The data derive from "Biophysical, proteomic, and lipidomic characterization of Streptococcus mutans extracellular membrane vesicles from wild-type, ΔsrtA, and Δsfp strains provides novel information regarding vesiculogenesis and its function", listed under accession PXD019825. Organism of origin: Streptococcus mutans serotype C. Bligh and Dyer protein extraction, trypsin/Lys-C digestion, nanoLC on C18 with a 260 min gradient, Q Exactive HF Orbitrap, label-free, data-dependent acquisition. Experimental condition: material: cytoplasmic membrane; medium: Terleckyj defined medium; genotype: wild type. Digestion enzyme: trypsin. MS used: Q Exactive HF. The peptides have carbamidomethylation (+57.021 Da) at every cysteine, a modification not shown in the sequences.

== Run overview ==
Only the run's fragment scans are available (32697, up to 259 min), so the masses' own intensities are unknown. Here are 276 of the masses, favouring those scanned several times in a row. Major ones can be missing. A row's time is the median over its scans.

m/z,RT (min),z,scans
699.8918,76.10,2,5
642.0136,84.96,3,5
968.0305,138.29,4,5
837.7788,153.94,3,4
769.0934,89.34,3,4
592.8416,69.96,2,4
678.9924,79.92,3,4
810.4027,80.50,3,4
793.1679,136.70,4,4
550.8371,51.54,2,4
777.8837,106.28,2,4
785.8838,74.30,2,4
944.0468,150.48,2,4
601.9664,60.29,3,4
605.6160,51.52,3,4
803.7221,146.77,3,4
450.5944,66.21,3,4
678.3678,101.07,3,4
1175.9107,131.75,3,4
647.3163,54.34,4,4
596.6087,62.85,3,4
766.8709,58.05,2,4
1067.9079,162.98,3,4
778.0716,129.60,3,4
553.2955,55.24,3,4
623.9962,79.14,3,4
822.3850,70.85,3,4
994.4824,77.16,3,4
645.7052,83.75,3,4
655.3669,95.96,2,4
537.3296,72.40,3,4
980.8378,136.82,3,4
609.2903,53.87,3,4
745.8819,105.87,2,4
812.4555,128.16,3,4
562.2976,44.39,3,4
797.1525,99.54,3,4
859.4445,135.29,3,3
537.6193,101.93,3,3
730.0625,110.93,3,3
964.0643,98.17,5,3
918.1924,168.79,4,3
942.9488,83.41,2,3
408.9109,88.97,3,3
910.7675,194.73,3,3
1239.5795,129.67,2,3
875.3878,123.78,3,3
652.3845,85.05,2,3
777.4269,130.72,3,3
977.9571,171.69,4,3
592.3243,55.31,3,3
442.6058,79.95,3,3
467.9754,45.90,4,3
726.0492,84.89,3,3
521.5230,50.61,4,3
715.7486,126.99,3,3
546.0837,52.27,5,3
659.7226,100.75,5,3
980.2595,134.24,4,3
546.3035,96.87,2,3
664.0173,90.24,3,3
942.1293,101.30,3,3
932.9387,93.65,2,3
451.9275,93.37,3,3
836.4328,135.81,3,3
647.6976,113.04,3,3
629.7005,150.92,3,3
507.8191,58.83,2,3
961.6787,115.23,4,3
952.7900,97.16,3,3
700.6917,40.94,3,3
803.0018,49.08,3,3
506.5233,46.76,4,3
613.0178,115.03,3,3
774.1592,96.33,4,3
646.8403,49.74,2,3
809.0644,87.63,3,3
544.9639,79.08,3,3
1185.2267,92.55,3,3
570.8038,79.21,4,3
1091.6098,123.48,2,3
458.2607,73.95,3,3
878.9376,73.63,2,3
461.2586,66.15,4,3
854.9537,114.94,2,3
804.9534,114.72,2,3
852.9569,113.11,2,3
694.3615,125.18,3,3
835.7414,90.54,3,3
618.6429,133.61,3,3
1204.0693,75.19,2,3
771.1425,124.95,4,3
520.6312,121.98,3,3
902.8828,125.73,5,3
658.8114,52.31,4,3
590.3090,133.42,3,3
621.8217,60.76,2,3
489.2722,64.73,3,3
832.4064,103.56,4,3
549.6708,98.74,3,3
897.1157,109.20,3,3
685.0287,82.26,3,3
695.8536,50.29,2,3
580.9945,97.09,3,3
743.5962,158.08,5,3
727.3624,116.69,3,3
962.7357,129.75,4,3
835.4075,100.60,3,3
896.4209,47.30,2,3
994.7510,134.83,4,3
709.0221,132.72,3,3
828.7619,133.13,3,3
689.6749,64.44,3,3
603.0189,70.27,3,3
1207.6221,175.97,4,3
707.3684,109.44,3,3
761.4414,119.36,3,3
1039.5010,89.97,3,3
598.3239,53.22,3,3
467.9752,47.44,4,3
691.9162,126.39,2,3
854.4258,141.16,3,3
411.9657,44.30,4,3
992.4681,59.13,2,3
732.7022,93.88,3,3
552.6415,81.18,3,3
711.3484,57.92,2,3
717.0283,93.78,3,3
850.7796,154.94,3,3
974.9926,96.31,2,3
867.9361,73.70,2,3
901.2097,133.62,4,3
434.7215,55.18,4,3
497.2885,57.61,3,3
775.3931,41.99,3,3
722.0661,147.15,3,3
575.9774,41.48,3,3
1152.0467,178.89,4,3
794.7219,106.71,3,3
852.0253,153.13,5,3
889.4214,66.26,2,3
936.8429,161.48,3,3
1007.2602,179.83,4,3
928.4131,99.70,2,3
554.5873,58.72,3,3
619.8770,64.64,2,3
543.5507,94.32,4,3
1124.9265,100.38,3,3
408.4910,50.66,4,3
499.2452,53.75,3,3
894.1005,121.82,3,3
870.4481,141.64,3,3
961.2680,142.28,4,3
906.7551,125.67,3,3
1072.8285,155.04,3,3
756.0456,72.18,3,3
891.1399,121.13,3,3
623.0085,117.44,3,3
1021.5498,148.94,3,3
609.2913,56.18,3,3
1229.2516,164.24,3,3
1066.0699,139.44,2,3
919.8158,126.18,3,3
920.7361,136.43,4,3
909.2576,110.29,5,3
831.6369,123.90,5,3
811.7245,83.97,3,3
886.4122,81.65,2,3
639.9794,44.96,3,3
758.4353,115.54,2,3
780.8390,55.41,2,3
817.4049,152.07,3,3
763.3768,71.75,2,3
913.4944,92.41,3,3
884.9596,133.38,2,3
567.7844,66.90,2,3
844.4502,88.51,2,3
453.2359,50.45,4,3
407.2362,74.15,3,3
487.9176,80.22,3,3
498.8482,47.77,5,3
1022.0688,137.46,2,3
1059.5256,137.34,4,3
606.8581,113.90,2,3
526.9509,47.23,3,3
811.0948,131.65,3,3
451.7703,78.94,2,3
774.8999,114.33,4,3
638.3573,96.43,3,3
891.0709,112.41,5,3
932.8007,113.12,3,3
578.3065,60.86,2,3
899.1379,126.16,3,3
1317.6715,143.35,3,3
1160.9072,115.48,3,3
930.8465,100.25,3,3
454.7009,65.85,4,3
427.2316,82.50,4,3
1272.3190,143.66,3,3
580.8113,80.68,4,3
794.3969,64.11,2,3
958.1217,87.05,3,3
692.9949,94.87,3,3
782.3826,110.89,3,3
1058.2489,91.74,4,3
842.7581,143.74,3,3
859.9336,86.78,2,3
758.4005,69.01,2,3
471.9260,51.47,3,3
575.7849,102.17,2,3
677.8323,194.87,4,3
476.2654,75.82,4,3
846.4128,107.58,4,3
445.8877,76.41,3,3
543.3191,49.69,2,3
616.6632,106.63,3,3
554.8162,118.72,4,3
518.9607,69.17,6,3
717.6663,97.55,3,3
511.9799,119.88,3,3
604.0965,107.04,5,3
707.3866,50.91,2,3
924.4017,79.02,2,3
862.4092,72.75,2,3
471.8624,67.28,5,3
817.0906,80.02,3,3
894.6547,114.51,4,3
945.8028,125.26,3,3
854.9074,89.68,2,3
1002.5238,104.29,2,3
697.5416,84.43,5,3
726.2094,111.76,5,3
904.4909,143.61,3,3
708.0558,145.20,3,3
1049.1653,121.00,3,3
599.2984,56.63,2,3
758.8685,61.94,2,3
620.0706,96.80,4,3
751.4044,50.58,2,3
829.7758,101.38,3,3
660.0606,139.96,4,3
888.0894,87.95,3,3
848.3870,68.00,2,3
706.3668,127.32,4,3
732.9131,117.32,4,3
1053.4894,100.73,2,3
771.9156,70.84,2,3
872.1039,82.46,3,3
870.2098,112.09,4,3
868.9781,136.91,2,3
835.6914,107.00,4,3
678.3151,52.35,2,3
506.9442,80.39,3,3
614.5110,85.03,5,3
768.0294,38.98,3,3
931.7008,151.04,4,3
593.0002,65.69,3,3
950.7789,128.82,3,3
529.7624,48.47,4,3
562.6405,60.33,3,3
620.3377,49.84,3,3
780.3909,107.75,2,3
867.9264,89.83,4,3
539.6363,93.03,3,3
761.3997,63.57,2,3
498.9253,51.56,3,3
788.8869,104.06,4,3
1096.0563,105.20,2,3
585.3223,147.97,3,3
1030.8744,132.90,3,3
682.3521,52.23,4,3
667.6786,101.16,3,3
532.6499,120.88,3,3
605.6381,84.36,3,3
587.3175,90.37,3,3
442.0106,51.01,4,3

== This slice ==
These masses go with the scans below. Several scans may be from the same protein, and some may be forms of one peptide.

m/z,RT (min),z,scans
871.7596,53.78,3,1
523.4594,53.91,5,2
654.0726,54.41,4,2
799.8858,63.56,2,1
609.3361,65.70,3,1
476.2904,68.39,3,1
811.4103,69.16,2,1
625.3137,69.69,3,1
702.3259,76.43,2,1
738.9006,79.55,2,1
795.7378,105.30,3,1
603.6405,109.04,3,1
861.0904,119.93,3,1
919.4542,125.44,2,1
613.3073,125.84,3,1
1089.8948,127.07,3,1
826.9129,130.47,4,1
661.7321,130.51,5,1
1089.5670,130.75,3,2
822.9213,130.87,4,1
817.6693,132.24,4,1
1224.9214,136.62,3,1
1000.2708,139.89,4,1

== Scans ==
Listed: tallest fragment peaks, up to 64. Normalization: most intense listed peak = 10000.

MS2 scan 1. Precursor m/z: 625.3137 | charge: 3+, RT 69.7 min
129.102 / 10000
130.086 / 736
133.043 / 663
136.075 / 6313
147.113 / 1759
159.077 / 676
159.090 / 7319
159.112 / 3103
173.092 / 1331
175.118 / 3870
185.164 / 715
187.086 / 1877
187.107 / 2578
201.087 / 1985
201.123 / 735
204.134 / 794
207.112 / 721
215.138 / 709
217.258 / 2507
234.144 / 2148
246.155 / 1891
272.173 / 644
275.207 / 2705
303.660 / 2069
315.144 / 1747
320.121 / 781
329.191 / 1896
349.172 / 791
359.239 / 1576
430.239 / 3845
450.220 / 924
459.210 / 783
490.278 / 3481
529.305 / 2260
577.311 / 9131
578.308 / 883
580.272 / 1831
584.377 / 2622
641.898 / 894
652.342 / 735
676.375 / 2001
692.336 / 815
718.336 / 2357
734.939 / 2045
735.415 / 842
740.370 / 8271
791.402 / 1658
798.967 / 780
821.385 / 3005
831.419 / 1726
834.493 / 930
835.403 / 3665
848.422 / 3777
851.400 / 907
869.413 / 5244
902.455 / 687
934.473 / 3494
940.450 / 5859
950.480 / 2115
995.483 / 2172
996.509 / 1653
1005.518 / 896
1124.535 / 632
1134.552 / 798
Suggested sequence: FKICGATGVAEYSMIAR
Reliability: very strong
From: Dihydroorotase (pyrC, A0AAX1K3H1)
Ion assignments:
- immonium C(cam), 133.043
- immonium Y, 136.075
- y1+, 175.118
- y2+, 246.155
- b5++, 303.660
- y3+, 359.239
- y4+, 490.278
- y5+, 577.311
- y6+, 740.370
- b8+, 835.403
- y7-H2O+, 851.400
- y7+, 869.413
- b9+, 934.473
- y8+, 940.450
- b10+, 1005.518
- b11+, 1134.552

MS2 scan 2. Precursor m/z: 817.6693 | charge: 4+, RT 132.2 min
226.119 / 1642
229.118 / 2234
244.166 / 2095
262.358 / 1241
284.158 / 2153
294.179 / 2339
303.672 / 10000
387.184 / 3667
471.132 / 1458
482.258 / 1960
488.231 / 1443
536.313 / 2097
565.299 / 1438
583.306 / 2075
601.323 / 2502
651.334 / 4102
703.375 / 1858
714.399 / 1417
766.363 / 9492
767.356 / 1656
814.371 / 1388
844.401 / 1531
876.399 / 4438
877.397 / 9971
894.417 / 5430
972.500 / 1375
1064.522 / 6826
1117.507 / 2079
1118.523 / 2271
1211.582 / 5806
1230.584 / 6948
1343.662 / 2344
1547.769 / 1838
Suggested sequence: ITSIADIPAGYIDKENELIFGIQN[Deamidated]DELFK
Reliability: strong
From: Formate acetyltransferase (pfl, Q59934)
Ion assignments:
- int. PAG, 226.119
- int. DI, 229.118
- b3-H2O+, 284.158
- y2+, 294.179
- int. SIAD, 387.184
- y4+, 536.313
- b6-H2O+, 583.306
- b6+, 601.323
- y5+, 651.334
- b7+, 714.399
- y6+, 766.363
- y7-H2O+, 876.399
- y7-NH3+, 877.397
- y7+, 894.417
- b18++, 972.500
- y9+, 1064.522
- y10+, 1211.582

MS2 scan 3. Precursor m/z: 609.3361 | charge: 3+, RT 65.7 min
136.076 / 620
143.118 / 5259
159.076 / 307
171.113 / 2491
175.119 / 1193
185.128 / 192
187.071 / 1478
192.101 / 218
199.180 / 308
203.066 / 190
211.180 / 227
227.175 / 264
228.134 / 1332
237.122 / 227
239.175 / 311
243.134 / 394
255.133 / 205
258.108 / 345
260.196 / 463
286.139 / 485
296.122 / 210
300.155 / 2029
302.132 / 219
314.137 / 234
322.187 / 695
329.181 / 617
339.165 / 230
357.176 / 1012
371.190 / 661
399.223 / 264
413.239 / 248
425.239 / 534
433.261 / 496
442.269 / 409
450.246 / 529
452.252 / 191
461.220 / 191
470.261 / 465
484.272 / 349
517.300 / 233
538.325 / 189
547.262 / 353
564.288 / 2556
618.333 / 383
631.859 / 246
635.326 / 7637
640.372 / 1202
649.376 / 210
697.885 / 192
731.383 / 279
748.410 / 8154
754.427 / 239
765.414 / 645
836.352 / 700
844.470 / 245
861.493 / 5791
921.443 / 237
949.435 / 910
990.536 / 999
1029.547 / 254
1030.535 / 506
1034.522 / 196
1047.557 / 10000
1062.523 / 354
Suggested sequence: unknown
Part of the spectrum fits: YTNDRGELIFTAADIK (3+, m/z 609.65): y2+ 260.196, y5+ 517.300, y7+ 765.414, b7+ 836.352, b8+ 949.435, b9+ 1062.523

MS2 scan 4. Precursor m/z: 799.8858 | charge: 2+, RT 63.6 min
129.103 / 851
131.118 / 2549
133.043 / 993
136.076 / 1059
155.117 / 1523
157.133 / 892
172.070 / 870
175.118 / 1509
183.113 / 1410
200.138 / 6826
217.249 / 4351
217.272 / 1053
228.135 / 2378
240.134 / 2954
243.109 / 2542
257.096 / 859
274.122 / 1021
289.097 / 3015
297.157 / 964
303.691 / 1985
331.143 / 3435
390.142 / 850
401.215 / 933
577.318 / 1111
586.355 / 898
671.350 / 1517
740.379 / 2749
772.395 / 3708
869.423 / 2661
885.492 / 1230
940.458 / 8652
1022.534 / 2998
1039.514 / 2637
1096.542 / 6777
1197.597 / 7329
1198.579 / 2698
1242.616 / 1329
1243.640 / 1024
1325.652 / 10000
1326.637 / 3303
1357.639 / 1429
Compared with scan 1, the neutral mass is about 275.16 Da lighter. Shared peaks include that scan's y1+, y5+, y6+, y7+ and y8+.
Suggested sequence: ICGATGVAEYSMIAR
Reliability: very strong
From: Dihydroorotase (pyrC, A0AAX1K3H1)
Ion assignments:
- immonium C(cam), 133.043
- immonium Y, 136.076
- y1+, 175.118
- b2+, 274.122
- int. CGA, 289.097
- b3+, 331.143
- int. CGAT, 390.142
- y5+, 577.318
- y6+, 740.379
- y7+, 869.423
- y8+, 940.458
- y9+, 1039.514
- y10+, 1096.542
- y11+, 1197.597
- y13+, 1325.652
Probably mixed in: NIGNAVVGANEDGYHLTGVNPER (3+, m/z 799.39): b2+ 228.135, y3+ 401.215, y6+ 671.350, y7+ 772.395, y9+ 1022.534, y11+ 1242.616

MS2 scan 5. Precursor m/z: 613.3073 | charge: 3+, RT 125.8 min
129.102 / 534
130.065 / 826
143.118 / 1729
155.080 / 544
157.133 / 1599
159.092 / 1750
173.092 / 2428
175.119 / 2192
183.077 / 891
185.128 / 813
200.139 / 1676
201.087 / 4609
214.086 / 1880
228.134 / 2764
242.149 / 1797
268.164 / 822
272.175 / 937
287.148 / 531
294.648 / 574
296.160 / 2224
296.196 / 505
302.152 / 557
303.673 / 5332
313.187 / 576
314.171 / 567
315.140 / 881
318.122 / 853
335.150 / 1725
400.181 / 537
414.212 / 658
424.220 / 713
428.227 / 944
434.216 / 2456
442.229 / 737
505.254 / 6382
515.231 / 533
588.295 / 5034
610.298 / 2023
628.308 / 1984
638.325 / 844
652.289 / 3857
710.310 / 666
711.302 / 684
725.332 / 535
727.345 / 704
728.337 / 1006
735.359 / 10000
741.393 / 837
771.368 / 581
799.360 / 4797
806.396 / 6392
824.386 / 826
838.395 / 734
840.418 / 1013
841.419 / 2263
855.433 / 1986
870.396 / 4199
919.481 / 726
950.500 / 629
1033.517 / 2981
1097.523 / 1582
Suggested sequence: EAIQWINIAFM[Oxidation]AVCR
Reliability: very strong
From: Formate acetyltransferase (pfl, Q59934)
Ion assignments:
- int. AI-CO, 157.133
- immonium W, 159.092
- a2+, 173.092
- y1+, 175.119
- b2-H2O+, 183.077
- int. AI, 185.128
- int. IN-CO, 200.139
- b2+, 201.087
- int. IN, 228.134
- int. IQ, 242.149
- b3-H2O+, 296.160
- int. AIQ, 313.187
- b3+, 314.171
- y2-NH3+, 318.122
- y2+, 335.150
- y6++, 400.181
- int. WIN, 414.212
- b4-H2O+, 424.220
- int. IQW, 428.227
- y3+, 434.216
- b4+, 442.229
- y4+, 505.254
- y5-CH4SO+, 588.295
- b5-H2O+, 610.298
- b5+, 628.308
- y5+, 652.289
- y6-CH4SO+, 735.359
- b6+, 741.393
- y6+, 799.360
- y7-CH4SO+, 806.396
- b7+, 855.433
- y7+, 870.396
- y8-CH4SO+, 919.481
- b8-H2O+, 950.500
- y9+, 1097.523

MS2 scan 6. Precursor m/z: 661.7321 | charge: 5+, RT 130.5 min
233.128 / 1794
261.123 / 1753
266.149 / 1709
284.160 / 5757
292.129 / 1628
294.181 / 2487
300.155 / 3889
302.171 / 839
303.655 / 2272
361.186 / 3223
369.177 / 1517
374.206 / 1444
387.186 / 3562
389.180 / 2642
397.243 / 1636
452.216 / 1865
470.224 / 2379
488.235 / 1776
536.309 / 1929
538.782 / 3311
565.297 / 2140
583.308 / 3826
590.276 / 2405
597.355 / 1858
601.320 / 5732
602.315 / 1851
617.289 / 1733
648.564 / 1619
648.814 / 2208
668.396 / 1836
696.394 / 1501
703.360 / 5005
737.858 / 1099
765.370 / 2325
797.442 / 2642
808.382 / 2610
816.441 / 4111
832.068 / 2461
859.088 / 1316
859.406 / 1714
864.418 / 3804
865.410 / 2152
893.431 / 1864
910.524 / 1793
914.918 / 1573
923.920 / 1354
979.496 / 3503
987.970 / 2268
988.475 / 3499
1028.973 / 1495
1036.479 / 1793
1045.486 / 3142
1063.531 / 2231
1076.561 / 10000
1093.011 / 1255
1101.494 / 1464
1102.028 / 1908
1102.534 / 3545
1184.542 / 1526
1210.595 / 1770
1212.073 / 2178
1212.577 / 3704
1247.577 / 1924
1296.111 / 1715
Compared with scan 2, this peptide measures about 36.98 Da heavier. Recurring here: that scan's b6+, y2+ and y4+.
Suggested sequence: ITSIADIPAGYIDKENELIFGIQNDELFK with a calcium ion in place of two protons (+37.947 Da) (unlocalised)
Reliability: strong
From: Formate acetyltransferase (pfl, Q59934)
Ion assignments:
- b3-H2O+, 284.160
- int. AGY, 292.129
- y2+, 294.181
- int. IAD, 300.155
- b3+, 302.171
- int. SIAD, 387.186
- int. PAGY, 389.180
- b4-H2O+, 397.243
- y4+, 536.309
- b6-H2O+, 583.308
- b6+, 601.320
- int. PAGYID, 617.289
- b7-H2O+, 696.394
- y6+, 765.370
- y20+++, 808.382
- y21+++, 832.068
- y14++, 859.406
- y22+++, 864.418
- y7+, 893.431
- y15-H2O++, 914.918
- y15++, 923.920
- y16++, 987.970
- y16++ isotope, 988.475
- y17-H2O++, 1036.479
- y17++, 1045.486
- y9+, 1063.531
- y18-H2O++, 1093.011
- y18++, 1102.028
- y18++ isotope, 1102.534
- y10+, 1210.595
- y20++, 1212.073
- y20++ isotope, 1212.577
- y21++, 1247.577
- y22++, 1296.111

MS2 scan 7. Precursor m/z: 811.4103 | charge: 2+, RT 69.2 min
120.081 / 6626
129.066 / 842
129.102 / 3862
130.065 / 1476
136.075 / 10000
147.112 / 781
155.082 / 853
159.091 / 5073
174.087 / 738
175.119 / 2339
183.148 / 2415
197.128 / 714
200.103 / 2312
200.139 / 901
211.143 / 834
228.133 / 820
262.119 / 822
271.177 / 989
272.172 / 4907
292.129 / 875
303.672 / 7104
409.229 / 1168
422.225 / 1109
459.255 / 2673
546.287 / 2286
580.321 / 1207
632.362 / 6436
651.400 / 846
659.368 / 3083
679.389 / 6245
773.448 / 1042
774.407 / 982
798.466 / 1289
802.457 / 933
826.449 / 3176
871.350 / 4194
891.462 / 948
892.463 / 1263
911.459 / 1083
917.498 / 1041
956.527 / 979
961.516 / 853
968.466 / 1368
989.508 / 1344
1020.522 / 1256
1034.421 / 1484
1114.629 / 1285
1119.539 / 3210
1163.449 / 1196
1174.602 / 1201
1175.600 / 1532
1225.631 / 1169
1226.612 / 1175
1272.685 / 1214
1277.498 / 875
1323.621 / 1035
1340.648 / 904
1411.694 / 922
Suggested sequence: AGAVGFSDDGIPLTSSK
Reliability: very strong
From: Dihydroorotase (pyrC, A0AAX1K3H1)
Ion assignments:
- immonium F, 120.081
- b2+, 129.066
- y1-H2O+, 129.102
- y1+, 147.112
- b3+, 200.103
- int. GAV, 228.133
- int. GFS, 292.129
- y4+, 422.225
- y9++, 459.255
- y6+, 632.362
- y8+, 802.457
- y9+, 917.498
- y11+, 1119.539
- y13+, 1323.621

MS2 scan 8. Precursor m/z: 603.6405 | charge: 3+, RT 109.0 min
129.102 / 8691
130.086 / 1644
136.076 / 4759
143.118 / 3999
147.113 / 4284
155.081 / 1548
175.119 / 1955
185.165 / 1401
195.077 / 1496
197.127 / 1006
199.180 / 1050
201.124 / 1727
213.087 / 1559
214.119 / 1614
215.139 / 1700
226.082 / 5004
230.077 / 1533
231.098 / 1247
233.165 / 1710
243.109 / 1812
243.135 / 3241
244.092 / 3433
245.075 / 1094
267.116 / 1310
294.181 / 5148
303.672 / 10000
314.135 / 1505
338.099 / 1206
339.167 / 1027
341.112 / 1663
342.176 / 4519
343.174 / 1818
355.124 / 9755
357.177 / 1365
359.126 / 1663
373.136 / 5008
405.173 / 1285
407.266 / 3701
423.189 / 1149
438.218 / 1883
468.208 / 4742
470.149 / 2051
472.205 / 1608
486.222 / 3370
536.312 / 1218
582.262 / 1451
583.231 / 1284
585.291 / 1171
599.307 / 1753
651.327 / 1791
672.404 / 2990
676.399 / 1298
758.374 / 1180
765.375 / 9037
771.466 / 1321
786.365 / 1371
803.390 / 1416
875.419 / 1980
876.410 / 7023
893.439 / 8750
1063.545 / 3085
Relative to scan 2, this peptide measures about 1458.75 Da lighter. The peaks in common include that scan's y2+, y4+ and y5+.
Suggested sequence: ENELIFGIQNDELFK
Reliability: very strong
From: Formate acetyltransferase (pfl, Q59934)
Ion assignments:
- y1-H2O+, 129.102
- y1-NH3+, 130.086
- y1+, 147.113
- int. EL-CO, 215.139
- b2-H2O+, 226.082
- int. ND, 230.077
- int. QN, 243.109
- int. EL, 243.135
- b2+, 244.092
- y2+, 294.181
- int. NEL-H2O, 339.167
- b3-H2O+, 355.124
- int. NEL, 357.177
- b3+, 373.136
- y3+, 407.266
- y7-H2O++, 438.218
- b4-H2O+, 468.208
- int. NDEL, 472.205
- b4+, 486.222
- y4+, 536.312
- b5+, 599.307
- y5+, 651.327
- y6+, 765.375
- b7-NH3+, 786.365
- b7+, 803.390
- y7-H2O+, 875.419
- y7-NH3+, 876.410
- y7+, 893.439
- y9+, 1063.545

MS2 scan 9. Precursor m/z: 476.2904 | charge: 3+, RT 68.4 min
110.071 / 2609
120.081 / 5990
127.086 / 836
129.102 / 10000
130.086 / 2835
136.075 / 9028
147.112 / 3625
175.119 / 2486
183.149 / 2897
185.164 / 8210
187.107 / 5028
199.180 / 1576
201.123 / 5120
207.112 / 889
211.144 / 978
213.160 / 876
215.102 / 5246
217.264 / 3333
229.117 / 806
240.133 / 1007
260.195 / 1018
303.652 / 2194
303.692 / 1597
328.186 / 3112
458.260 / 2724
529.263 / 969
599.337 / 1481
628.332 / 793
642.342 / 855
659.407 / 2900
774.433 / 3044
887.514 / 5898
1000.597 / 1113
Suggested sequence: VLDVLLDGEKVVK
Reliability: very strong
From: Dihydroorotase (pyrC, A0AAX1K3H1)
Ion assignments:
- y1-H2O+, 129.102
- y1-NH3+, 130.086
- y1+, 147.112
- a2+, 185.164
- b2+, 213.160
- b3+, 328.186
- y11-NH3++, 599.337
- y6+, 659.407
- y7+, 774.433
- y8+, 887.514
- y9+, 1000.597

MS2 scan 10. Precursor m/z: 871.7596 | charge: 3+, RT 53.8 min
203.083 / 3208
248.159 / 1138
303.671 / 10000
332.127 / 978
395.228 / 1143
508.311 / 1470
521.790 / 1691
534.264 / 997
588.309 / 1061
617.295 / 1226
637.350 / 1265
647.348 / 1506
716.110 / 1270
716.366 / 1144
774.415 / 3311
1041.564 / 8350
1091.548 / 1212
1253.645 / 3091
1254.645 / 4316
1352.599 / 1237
Suggested sequence: MAETALKEHGYEPDPAVHEIFTK
Reliability: strong
From: Formate acetyltransferase (pfl, Q59934)
Ion assignments:
- b2+, 203.083
- y2+, 248.159
- b3+, 332.127
- y3+, 395.228
- y4+, 508.311
- int. PAVHE, 534.264
- b6+, 617.295
- y5+, 637.350
- int. PAVHEI, 647.348
- y6+, 774.415
- y9+, 1041.564
- y11+, 1253.645
- y11+ isotope, 1254.645

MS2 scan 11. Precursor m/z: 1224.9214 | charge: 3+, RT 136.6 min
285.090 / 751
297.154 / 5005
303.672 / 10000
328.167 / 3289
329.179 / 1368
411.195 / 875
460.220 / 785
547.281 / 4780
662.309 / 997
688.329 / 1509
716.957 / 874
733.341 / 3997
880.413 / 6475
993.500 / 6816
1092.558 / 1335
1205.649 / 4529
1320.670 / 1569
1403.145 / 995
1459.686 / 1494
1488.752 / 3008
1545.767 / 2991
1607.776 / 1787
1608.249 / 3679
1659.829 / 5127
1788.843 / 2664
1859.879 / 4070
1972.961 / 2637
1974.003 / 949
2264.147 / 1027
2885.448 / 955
Suggested sequence: MTINPAQLYDFDAGYLAENGPADLVIFADKEDR
Reliability: very strong
From: Dihydroorotase (pyrC, A0AAX1K3H1)
Ion assignments:
- int. PAQ, 297.154
- b3-H2O+, 328.167
- int. TIN, 329.179
- int. NPAQ, 411.195
- b4+, 460.220
- y4+, 547.281
- y5+, 662.309
- int. PAQLYD, 688.329
- y6+, 733.341
- y7+, 880.413
- y8+, 993.500
- y9+, 1092.558
- y10+, 1205.649
- y11+, 1320.670
- y13+, 1488.752
- y14+, 1545.767
- y15+, 1659.829
- y16+, 1788.843
- y17+, 1859.879
- y18+, 1972.961
- y21+, 2264.147

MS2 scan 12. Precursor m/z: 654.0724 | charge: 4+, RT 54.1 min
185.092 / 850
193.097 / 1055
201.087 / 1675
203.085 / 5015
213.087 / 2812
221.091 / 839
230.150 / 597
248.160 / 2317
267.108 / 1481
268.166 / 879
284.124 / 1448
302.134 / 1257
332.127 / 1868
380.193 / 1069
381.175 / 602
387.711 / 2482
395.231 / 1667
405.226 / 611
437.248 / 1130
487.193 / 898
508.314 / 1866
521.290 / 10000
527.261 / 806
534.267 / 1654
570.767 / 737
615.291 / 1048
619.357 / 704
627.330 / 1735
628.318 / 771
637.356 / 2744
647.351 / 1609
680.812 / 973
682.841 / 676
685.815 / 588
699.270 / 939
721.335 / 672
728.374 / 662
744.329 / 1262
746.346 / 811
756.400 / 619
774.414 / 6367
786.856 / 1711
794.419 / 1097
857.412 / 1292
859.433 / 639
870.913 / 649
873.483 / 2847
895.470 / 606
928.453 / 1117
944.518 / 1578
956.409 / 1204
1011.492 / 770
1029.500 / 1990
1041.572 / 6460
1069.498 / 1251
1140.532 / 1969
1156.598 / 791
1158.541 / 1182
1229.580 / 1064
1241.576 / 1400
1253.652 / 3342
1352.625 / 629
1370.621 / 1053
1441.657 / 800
Same neutral mass as scan 10, in a different charge state and at about the same time. Shared peaks include scan 10's b3+, y2+, y3+, y4+, y5+, y6+, y9+ and y11+.
Suggested sequence: MAETALKEHGYEPDPAVHEIFTK
Reliability: very strong
From: Formate acetyltransferase (pfl, Q59934)
Ion assignments:
- int. PD-CO, 185.092
- int. GY-CO, 193.097
- int. AE, 201.087
- b2+, 203.085
- int. PD, 213.087
- int. GY, 221.091
- y2-H2O+, 230.150
- y2+, 248.160
- int. EH, 267.108
- int. PAV, 268.166
- int. DPA, 284.124
- int. AET, 302.134
- b3+, 332.127
- int. HEI, 380.193
- int. PDPA, 381.175
- y6++, 387.711
- y3+, 395.231
- int. PAVH, 405.226
- y7++, 437.248
- int. EHGY, 487.193
- y4+, 508.314
- y9++, 521.290
- int. HEIF, 527.261
- int. PAVHE, 534.267
- y11++, 627.330
- y5+, 637.356
- int. PAVHEI, 647.351
- b12++, 680.812
- y12-H2O++, 682.841
- y6-H2O+, 756.400
- y6+, 774.414
- b14++, 786.856
- b8-NH3+, 857.412
- y7+, 873.483
- y8+, 944.518
- b9+, 1011.492
- y9+, 1041.572
- y10+, 1156.598
- y11+, 1253.652

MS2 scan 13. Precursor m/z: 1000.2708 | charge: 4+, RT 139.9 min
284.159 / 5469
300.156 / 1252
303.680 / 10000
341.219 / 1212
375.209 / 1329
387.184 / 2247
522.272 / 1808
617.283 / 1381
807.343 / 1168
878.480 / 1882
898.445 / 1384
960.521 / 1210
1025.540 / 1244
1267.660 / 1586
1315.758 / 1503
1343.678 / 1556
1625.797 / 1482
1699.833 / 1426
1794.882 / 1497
Suggested sequence: ITSIADIPAGYIDKENELIFGIQNDELFKLN[Deamidated]FMPK
Reliability: weak
From: Formate acetyltransferase (pfl, Q59934), if the peptide is right
Ion assignments:
- b3-H2O+, 284.159
- int. IAD, 300.156
- y3+, 375.209
- int. SIAD, 387.184
- y4+, 522.272
- y7+, 878.480
- y8+, 1025.540
- y10+, 1267.660
- y15+, 1794.882

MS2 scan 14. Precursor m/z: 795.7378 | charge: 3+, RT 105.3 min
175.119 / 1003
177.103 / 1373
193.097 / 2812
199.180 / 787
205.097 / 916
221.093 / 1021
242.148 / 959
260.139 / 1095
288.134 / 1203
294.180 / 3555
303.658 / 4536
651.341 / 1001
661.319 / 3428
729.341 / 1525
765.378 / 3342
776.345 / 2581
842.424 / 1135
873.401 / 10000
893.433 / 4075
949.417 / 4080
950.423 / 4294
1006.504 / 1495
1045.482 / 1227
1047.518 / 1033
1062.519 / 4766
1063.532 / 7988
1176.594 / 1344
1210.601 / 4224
Against scan 8, the neutral mass is about 576.29 Da heavier. The peaks in common include scan 8's y2+, y5+, y6+, y7+ and y9+. Moved by the same mass: scan 8's b3+ to 949.417 (b8+ here), b4+ to 1062.519 (b9+ here).
Suggested sequence: GYIDKENELIFGIQNDELFK
Reliability: very strong
From: Formate acetyltransferase (pfl, Q59934)
Ion assignments:
- int. FG-CO, 177.103
- a2+, 193.097
- int. FG, 205.097
- b2+, 221.093
- int. IQ, 242.148
- y2+, 294.180
- y5+, 651.341
- y6+, 765.378
- y7+, 893.433
- b8+, 949.417
- b8+ isotope, 950.423
- y8+, 1006.504
- b9-NH3+, 1045.482
- b9+, 1062.519
- y9+, 1063.532
- y10+, 1210.601

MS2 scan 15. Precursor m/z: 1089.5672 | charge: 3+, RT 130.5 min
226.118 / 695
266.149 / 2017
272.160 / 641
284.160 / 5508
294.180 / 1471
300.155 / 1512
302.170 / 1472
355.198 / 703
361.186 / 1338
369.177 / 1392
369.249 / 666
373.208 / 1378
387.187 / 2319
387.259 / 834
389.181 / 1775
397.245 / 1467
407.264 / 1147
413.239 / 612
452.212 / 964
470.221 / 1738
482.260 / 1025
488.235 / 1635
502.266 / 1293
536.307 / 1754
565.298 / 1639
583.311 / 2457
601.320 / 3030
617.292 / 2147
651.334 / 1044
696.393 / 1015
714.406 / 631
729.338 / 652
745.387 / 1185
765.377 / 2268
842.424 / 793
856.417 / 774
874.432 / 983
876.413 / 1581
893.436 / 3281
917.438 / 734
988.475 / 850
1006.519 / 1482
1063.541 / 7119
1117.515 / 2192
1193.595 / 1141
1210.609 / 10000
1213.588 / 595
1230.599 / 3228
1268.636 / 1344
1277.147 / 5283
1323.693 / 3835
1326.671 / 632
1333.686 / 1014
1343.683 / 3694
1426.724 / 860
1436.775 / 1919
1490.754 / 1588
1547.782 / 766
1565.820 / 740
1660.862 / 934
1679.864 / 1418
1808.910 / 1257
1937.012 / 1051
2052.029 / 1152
Compared with scan 2, the neutral mass is about 0.97 Da lighter. Recurring here: that scan's b6+, b7+, y2+, y4+ and y5+. Shifted by that mass: scan 2's y7+ to 893.436, y9+ to 1063.541, y10+ to 1210.609.
Suggested sequence: ITSIADIPAGYIDKENELIFGIQNDELFK
Reliability: very strong
From: Formate acetyltransferase (pfl, Q59934)
Ion assignments:
- int. PAG, 226.118
- int. SIA, 272.160
- b3-H2O+, 284.160
- y2+, 294.180
- int. IAD, 300.155
- b3+, 302.170
- int. TSIA, 373.208
- int. SIAD, 387.187
- int. PAGY, 389.181
- b4-H2O+, 397.245
- y3+, 407.264
- int. IADI, 413.239
- int. PAGYI, 502.266
- y4+, 536.307
- b6-H2O+, 583.311
- b6+, 601.320
- int. PAGYID, 617.292
- y5+, 651.334
- b7-H2O+, 696.393
- b7+, 714.406
- y6+, 765.377
- b16-H2O++, 842.424
- y7-NH3+, 876.413
- y7+, 893.436
- y8+, 1006.519
- y9+, 1063.541
- y10+, 1210.609
- y22-NH3++, 1268.636
- y22++, 1277.147
- y11+, 1323.693
- y23++, 1333.686
- y25++, 1426.724
- y12+, 1436.775
- y13+, 1565.820
- y14+, 1679.864
- y15+, 1808.910
- y16+, 1937.012
- y17+, 2052.029

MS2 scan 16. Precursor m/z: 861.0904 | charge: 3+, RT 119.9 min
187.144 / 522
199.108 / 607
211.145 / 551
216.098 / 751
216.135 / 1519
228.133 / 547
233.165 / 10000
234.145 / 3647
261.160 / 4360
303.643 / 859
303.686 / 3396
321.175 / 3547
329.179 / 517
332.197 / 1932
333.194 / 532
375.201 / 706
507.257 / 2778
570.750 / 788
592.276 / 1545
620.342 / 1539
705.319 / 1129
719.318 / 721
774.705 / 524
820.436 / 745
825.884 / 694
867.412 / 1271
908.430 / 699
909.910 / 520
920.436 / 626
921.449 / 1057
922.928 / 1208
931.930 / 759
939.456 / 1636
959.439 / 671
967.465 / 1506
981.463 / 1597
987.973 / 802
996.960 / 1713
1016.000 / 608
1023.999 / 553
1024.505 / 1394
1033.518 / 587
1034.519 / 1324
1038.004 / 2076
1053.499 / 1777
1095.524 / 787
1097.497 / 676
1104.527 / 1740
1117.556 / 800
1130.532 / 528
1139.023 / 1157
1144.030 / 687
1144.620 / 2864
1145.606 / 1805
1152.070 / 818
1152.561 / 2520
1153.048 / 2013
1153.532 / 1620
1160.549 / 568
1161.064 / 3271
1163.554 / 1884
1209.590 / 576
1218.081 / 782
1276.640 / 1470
Suggested sequence: FLNTLDNIGNAPEPNLTVLWSSK + a calcium ion in place of two protons (+37.947 Da) (site open)
Reliability: strong
From: Formate acetyltransferase (pfl, Q59934)
Ion assignments:
- int. NT, 216.098
- y2-H2O+, 216.135
- int. LN, 228.133
- a2+, 233.165
- y2+, 234.145
- b2+, 261.160
- y3+, 321.175
- int. LNT, 329.179
- b3+, 375.201
- y4+, 507.257
- y5+, 620.342
- y15++, 825.884
- y17++, 939.456
- y18-H2O++, 987.973
- y18++, 996.960
- y19++, 1053.499
- y20-NH3++, 1095.524
- y10+, 1144.620
- y21-H2O++, 1152.070
- y21-NH3++, 1152.561
- y21++, 1161.064

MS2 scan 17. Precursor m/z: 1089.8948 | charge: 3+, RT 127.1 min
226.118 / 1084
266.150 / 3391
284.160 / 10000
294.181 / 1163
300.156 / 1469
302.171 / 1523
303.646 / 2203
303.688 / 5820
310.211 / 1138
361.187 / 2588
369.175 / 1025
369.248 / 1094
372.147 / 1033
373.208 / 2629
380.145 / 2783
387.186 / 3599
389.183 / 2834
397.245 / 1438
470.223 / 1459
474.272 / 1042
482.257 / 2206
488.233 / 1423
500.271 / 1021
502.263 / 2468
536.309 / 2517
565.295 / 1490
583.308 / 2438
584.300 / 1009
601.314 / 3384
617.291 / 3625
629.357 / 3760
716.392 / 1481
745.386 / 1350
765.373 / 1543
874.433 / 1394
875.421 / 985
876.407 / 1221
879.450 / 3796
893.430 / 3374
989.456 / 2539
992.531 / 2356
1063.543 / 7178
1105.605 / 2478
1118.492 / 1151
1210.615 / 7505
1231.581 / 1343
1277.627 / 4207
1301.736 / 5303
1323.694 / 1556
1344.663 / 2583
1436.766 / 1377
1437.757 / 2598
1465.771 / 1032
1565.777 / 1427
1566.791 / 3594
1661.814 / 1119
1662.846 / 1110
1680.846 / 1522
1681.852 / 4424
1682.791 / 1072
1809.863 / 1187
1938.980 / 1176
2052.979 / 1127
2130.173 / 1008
The same neutral mass as scan 2, in a different charge state, but 5 min earlier. A modification may sit on another residue here, which would move the fragments between the two sites. Shared peaks include scan 2's b6+, y2+ and y4+.
Suggested sequence: ITSIADIPAGYIDKEN[Deamidated]ELIFGIQNDELFK
Reliability: strong
From: Formate acetyltransferase (pfl, Q59934)
Ion assignments:
- int. PAG, 226.118
- b3-H2O+, 284.160
- y2+, 294.181
- int. IAD, 300.156
- b3+, 302.171
- int. TSIA, 373.208
- int. SIAD, 387.186
- int. PAGY, 389.183
- b4-H2O+, 397.245
- int. PAGYI, 502.263
- y4+, 536.309
- b6-H2O+, 583.308
- b6+, 601.314
- int. PAGYID, 617.291
- y6+, 765.373
- y7-H2O+, 875.421
- y7-NH3+, 876.407
- y7+, 893.430
- y9+, 1063.543
- y10+, 1210.615
- y22++, 1277.627
- y11+, 1323.694
- y12+, 1436.766
- y14-H2O+, 1662.846
- y14+, 1680.846
- y15+, 1809.863
- y17+, 2052.979

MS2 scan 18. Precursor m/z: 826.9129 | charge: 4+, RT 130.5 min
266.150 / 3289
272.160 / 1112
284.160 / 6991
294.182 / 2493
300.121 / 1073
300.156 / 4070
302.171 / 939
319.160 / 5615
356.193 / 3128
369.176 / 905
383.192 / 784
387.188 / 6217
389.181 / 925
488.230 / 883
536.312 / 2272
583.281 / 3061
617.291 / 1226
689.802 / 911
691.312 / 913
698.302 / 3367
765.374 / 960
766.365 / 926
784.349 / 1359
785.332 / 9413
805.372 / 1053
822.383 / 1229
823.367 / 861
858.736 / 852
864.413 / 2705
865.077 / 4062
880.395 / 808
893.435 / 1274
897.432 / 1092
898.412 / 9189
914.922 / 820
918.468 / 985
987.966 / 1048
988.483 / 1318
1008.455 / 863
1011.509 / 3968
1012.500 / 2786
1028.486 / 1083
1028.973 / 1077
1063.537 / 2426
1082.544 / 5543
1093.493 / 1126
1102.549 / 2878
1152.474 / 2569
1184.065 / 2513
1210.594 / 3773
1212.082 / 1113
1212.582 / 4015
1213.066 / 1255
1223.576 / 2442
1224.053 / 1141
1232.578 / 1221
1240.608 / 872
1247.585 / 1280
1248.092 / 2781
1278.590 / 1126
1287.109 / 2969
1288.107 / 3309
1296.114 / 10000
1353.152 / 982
Suggested sequence: ITSIADIPAGYIDKENELIFGIQNDELFK + a calcium ion in place of two protons (+37.947 Da) (site open)
Reliability: weak
From: Formate acetyltransferase (pfl, Q59934), if the peptide is right
Ion assignments:
- int. SIA, 272.160
- b3-H2O+, 284.160
- y2+, 294.182
- int. IAD, 300.156
- b3+, 302.171
- int. IQN, 356.193
- y6++, 383.192
- int. SIAD, 387.188
- int. PAGY, 389.181
- y4+, 536.312
- int. PAGYID, 617.291
- y6+, 765.374
- y22+++, 864.413
- y7+, 893.435
- y15-H2O++, 914.922
- y16++, 987.966
- y9+, 1063.537
- y10+, 1210.594
- y20++, 1212.082
- y21++, 1247.585
- y21++ isotope, 1248.092
- y22-H2O++, 1287.109
- y22++, 1296.114

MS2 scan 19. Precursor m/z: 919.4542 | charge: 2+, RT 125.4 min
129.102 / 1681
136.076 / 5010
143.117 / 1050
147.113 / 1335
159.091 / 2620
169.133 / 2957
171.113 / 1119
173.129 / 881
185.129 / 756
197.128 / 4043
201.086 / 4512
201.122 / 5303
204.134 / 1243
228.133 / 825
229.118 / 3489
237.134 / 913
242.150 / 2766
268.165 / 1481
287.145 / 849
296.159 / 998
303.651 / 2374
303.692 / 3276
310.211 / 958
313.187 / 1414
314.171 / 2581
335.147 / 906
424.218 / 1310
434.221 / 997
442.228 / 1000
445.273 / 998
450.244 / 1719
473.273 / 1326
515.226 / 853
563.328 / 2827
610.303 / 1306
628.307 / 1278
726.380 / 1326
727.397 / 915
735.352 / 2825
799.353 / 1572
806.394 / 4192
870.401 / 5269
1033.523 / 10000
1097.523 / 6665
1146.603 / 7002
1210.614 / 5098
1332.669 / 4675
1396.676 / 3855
The same neutral mass as scan 5, in a different charge state and at about the same time. Recurring here: that scan's b3+, b4+, b5+, y2+, y3+, y6+, y7+ and y9+.
Suggested sequence: EAIQWINIAFM[Oxidation]AVCR
Reliability: very strong
From: Formate acetyltransferase (pfl, Q59934)
Ion assignments:
- immonium W, 159.091
- b2+, 201.086
- b3-H2O+, 296.159
- int. AIQ, 313.187
- b3+, 314.171
- y2+, 335.147
- b4-H2O+, 424.218
- y3+, 434.221
- b4+, 442.228
- b5-H2O+, 610.303
- b5+, 628.307
- y6+, 799.353
- y7-CH4SO+, 806.394
- y7+, 870.401
- y9-CH4SO+, 1033.523
- y9+, 1097.523
- y10-CH4SO+, 1146.603
- y10+, 1210.614
- y11+, 1396.676

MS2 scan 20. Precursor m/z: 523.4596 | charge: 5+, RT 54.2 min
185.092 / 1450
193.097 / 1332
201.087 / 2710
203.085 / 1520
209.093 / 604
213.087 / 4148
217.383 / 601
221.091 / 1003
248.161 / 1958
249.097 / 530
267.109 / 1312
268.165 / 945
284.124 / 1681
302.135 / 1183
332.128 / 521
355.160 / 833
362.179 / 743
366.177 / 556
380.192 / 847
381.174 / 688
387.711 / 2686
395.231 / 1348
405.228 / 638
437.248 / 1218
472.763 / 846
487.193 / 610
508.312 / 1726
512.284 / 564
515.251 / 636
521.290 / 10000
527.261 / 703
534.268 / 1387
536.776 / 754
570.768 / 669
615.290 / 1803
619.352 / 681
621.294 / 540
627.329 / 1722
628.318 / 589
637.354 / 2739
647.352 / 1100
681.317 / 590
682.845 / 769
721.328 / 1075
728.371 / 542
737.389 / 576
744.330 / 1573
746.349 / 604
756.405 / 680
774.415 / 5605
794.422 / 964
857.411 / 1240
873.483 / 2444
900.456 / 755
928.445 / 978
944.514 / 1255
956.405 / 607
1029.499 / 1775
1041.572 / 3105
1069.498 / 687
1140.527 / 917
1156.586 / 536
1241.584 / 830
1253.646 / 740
The same neutral mass as scan 12, at another charge and at about the same time. The peaks in common include that scan's y6++, y7+, y7++, y8+, y9+, y9++, y11+ and y11++.
Suggested sequence: MAETALKEHGYEPDPAVHEIFTK
Reliability: very strong
From: Formate acetyltransferase (pfl, Q59934)
Ion assignments:
- int. PD-CO, 185.092
- int. GY-CO, 193.097
- int. AE, 201.087
- b2+, 203.085
- int. PD, 213.087
- int. GY, 221.091
- y2+, 248.161
- int. EH-H2O, 249.097
- int. EH, 267.109
- int. PAV, 268.165
- int. DPA, 284.124
- int. AET, 302.135
- b3+, 332.128
- int. HEI-H2O, 362.179
- int. VHE, 366.177
- int. HEI, 380.192
- int. PDPA, 381.174
- y6++, 387.711
- y3+, 395.231
- int. PAVH, 405.228
- y7++, 437.248
- y8++, 472.763
- int. EHGY, 487.193
- y4+, 508.312
- y9-H2O++, 512.284
- y9++, 521.290
- int. HEIF, 527.261
- int. PAVHE, 534.268
- y11++, 627.329
- y5+, 637.354
- int. PAVHEI, 647.352
- y12-H2O++, 682.845
- b7-NH3+, 728.371
- y6-H2O+, 756.405
- y6+, 774.415
- b8-NH3+, 857.411
- y7+, 873.483
- y8+, 944.514
- y9+, 1041.572
- y11+, 1253.646

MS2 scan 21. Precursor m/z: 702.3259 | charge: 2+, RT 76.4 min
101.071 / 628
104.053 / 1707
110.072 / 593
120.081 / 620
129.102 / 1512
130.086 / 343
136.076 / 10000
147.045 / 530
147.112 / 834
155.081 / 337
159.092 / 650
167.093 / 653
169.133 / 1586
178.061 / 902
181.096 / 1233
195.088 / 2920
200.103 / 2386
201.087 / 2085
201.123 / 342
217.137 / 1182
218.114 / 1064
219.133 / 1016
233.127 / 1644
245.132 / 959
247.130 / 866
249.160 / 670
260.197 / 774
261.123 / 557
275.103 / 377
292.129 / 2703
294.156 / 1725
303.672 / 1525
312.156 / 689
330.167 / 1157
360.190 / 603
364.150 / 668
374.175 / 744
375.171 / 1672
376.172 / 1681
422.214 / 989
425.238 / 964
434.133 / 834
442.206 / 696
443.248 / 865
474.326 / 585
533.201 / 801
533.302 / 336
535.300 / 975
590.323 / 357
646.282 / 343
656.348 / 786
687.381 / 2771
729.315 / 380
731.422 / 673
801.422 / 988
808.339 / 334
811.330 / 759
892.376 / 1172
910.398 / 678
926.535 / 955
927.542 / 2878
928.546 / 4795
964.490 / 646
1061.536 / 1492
Suggested sequence: YTICSGEVIYQA
Reliability: strong
From: Dihydroorotase (pyrC, A0AAX1K3H1)
Ion assignments:
- immonium Q, 101.071
- immonium Y, 136.076
- y2-H2O+, 200.103
- y2-NH3+, 201.087
- y2+, 218.114
- b3-H2O+, 360.190
- y3-NH3+, 364.150
- int. TIC, 375.171
- int. CSGE, 434.133
- b7+, 811.330
- b8-H2O+, 892.376
- b8+, 910.398

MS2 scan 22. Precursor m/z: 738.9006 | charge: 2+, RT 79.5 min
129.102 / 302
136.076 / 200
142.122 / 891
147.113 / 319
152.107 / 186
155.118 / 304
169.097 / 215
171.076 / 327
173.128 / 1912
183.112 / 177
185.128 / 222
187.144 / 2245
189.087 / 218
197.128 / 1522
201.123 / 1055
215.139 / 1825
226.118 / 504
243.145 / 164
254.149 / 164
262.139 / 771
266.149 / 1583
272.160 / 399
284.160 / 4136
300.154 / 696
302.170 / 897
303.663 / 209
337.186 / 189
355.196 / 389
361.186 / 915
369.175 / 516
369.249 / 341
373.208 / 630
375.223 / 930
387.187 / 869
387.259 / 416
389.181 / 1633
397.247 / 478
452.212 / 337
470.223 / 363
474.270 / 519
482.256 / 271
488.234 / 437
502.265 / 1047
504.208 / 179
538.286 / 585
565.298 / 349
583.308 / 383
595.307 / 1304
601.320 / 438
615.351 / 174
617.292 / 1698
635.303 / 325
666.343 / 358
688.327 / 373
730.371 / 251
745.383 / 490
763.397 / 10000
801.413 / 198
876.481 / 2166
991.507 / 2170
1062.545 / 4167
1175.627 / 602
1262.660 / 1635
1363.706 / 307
Compared with scan 15, the neutral mass is about 1789.89 Da lighter. Shared peaks include scan 15's b3+ and b6+. Moved by the same mass: scan 15's y17+ to 262.139 (y2+ here).
Suggested sequence: ITSIADIPAGYIDK
Reliability: very strong
From: Formate acetyltransferase (pfl, Q59934)
Ion assignments:
- y1-H2O+, 129.102
- immonium Y, 136.076
- y1+, 147.113
- int. PA, 169.097
- int. TS-H2O, 171.076
- int. SI-CO, 173.128
- int. SI-H2O, 183.112
- int. IA, 185.128
- a2+, 187.144
- int. TS, 189.087
- b2-H2O+, 197.128
- int. SI, 201.123
- b2+, 215.139
- int. PAG, 226.118
- int. SIA-H2O, 254.149
- y2+, 262.139
- int. SIA, 272.160
- b3-H2O+, 284.160
- int. IAD, 300.154
- b3+, 302.170
- int. TSIA, 373.208
- y3+, 375.223
- int. SIAD, 387.187
- int. PAGY, 389.181
- b4-H2O+, 397.247
- int. PAGYI, 502.265
- y4+, 538.286
- b6-H2O+, 583.308
- y5+, 595.307
- b6+, 601.320
- int. PAGYID, 617.292
- y6+, 666.343
- y7-H2O+, 745.383
- y7+, 763.397
- y8+, 876.481
- y9+, 991.507
- y10+, 1062.545
- y11+, 1175.627
- y12+, 1262.660
- y13+, 1363.706

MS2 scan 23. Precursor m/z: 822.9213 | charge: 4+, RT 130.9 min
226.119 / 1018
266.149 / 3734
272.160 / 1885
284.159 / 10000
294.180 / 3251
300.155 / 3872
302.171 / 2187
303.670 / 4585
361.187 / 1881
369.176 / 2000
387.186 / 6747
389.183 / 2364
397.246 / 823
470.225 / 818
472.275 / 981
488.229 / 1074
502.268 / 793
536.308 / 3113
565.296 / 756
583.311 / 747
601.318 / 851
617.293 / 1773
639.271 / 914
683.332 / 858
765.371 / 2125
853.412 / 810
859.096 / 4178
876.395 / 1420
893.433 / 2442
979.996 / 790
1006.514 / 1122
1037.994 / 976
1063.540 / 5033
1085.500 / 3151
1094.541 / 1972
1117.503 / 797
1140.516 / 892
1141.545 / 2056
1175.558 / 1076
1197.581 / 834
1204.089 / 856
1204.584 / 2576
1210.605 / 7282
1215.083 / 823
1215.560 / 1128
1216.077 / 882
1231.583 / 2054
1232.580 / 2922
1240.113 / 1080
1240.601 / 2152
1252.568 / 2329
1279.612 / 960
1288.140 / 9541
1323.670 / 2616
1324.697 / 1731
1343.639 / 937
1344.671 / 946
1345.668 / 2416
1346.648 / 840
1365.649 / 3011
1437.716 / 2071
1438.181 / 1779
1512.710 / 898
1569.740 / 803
Against scan 15, this peptide measures about 21.98 Da heavier. The peaks in common include scan 15's y2+, y4+, y6+, y7+, y8+, y9+, y10+ and y11+. Shifted by that mass, divided by the ion's charge: that scan's y22++ to 1288.140, y23++ to 1344.671, y25++ to 1437.716.
Suggested sequence: ITSIADIPAGYIDKENELIFGIQNDELFK with a sodium ion in place of a proton (+21.982 Da) (unlocalised)
Reliability: strong
From: Formate acetyltransferase (pfl, Q59934)
Ion assignments:
- int. PAG, 226.119
- int. SIA, 272.160
- b3-H2O+, 284.159
- y2+, 294.180
- int. IAD, 300.155
- b3+, 302.171
- int. SIAD, 387.186
- int. PAGY, 389.183
- b4-H2O+, 397.246
- int. PAGYI, 502.268
- y4+, 536.308
- b6-H2O+, 583.311
- b6+, 601.318
- int. PAGYID, 617.293
- y6+, 765.371
- b16-H2O++, 853.412
- y22+++, 859.096
- y7-NH3+, 876.395
- y7+, 893.433
- y16++, 979.996
- y8+, 1006.514
- y9+, 1063.540
- y20++, 1204.089
- y10+, 1210.605
- y22-NH3++, 1279.612
- y22++, 1288.140
- y11+, 1323.670
- y23++, 1344.671
- y25++, 1437.716

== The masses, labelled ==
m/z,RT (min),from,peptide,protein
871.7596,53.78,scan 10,MAETALKEHGYEPDPAVHEIFTK,pfl
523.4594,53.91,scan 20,MAETALKEHGYEPDPAVHEIFTK,pfl
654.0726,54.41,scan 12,MAETALKEHGYEPDPAVHEIFTK,pfl
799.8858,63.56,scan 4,ICGATGVAEYSMIAR,pyrC
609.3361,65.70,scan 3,unknown,-
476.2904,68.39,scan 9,VLDVLLDGEKVVK,pyrC
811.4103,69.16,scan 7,AGAVGFSDDGIPLTSSK,pyrC
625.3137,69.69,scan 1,FKICGATGVAEYSMIAR,pyrC
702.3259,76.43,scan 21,YTICSGEVIYQA,pyrC
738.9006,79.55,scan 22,ITSIADIPAGYIDK,pfl
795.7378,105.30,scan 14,GYIDKENELIFGIQNDELFK,pfl
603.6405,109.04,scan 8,ENELIFGIQNDELFK,pfl
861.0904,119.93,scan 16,FLNTLDNIGNAPEPNLTVLWSSK with a calcium ion in place of two protons (+37.947 Da); the site is not settled,pfl
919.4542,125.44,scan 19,EAIQWINIAFM[Oxidation]AVCR,pfl
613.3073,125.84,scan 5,EAIQWINIAFM[Oxidation]AVCR,pfl
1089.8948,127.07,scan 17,ITSIADIPAGYIDKEN[Deamidated]ELIFGIQNDELFK,pfl
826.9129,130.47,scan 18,ITSIADIPAGYIDKENELIFGIQNDELFK + a calcium ion in place of two protons (+37.947 Da) (site open) (only a guess),"pfl, if the peptide is right"
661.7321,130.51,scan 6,ITSIADIPAGYIDKENELIFGIQNDELFK + a calcium ion in place of two protons (+37.947 Da) (site open),pfl
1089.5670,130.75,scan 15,ITSIADIPAGYIDKENELIFGIQNDELFK,pfl
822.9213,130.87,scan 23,"ITSIADIPAGYIDKENELIFGIQNDELFK, carrying a sodium ion in place of a proton (+21.982 Da) at an undetermined site",pfl
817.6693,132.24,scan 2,ITSIADIPAGYIDKENELIFGIQN[Deamidated]DELFK,pfl
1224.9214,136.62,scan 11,MTINPAQLYDFDAGYLAENGPADLVIFADKEDR,pyrC
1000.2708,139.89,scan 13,ITSIADIPAGYIDKENELIFGIQNDELFKLN[Deamidated]FMPK (uncertain),"pfl, if the peptide is right"

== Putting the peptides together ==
- Scans 1, 4, 7, 9, 11 and 21: 6 peptides of Dihydroorotase (pyrC, A0AAX1K3H1). These scans cover residues 19-31, 142-158, 198-214, 353-385 and 411-422 of its 422 residues.
- Scans 2, 5, 6, 8, 10, 12, 14, 15, 16, 17, 19, 20, 22 and 23: 7 peptides of Formate acetyltransferase (pfl, Q59934). These scans cover residues 79-107, 118-140, 248-262 and 351-373 of its 775 residues. Scans 13 and 18 may belong here too.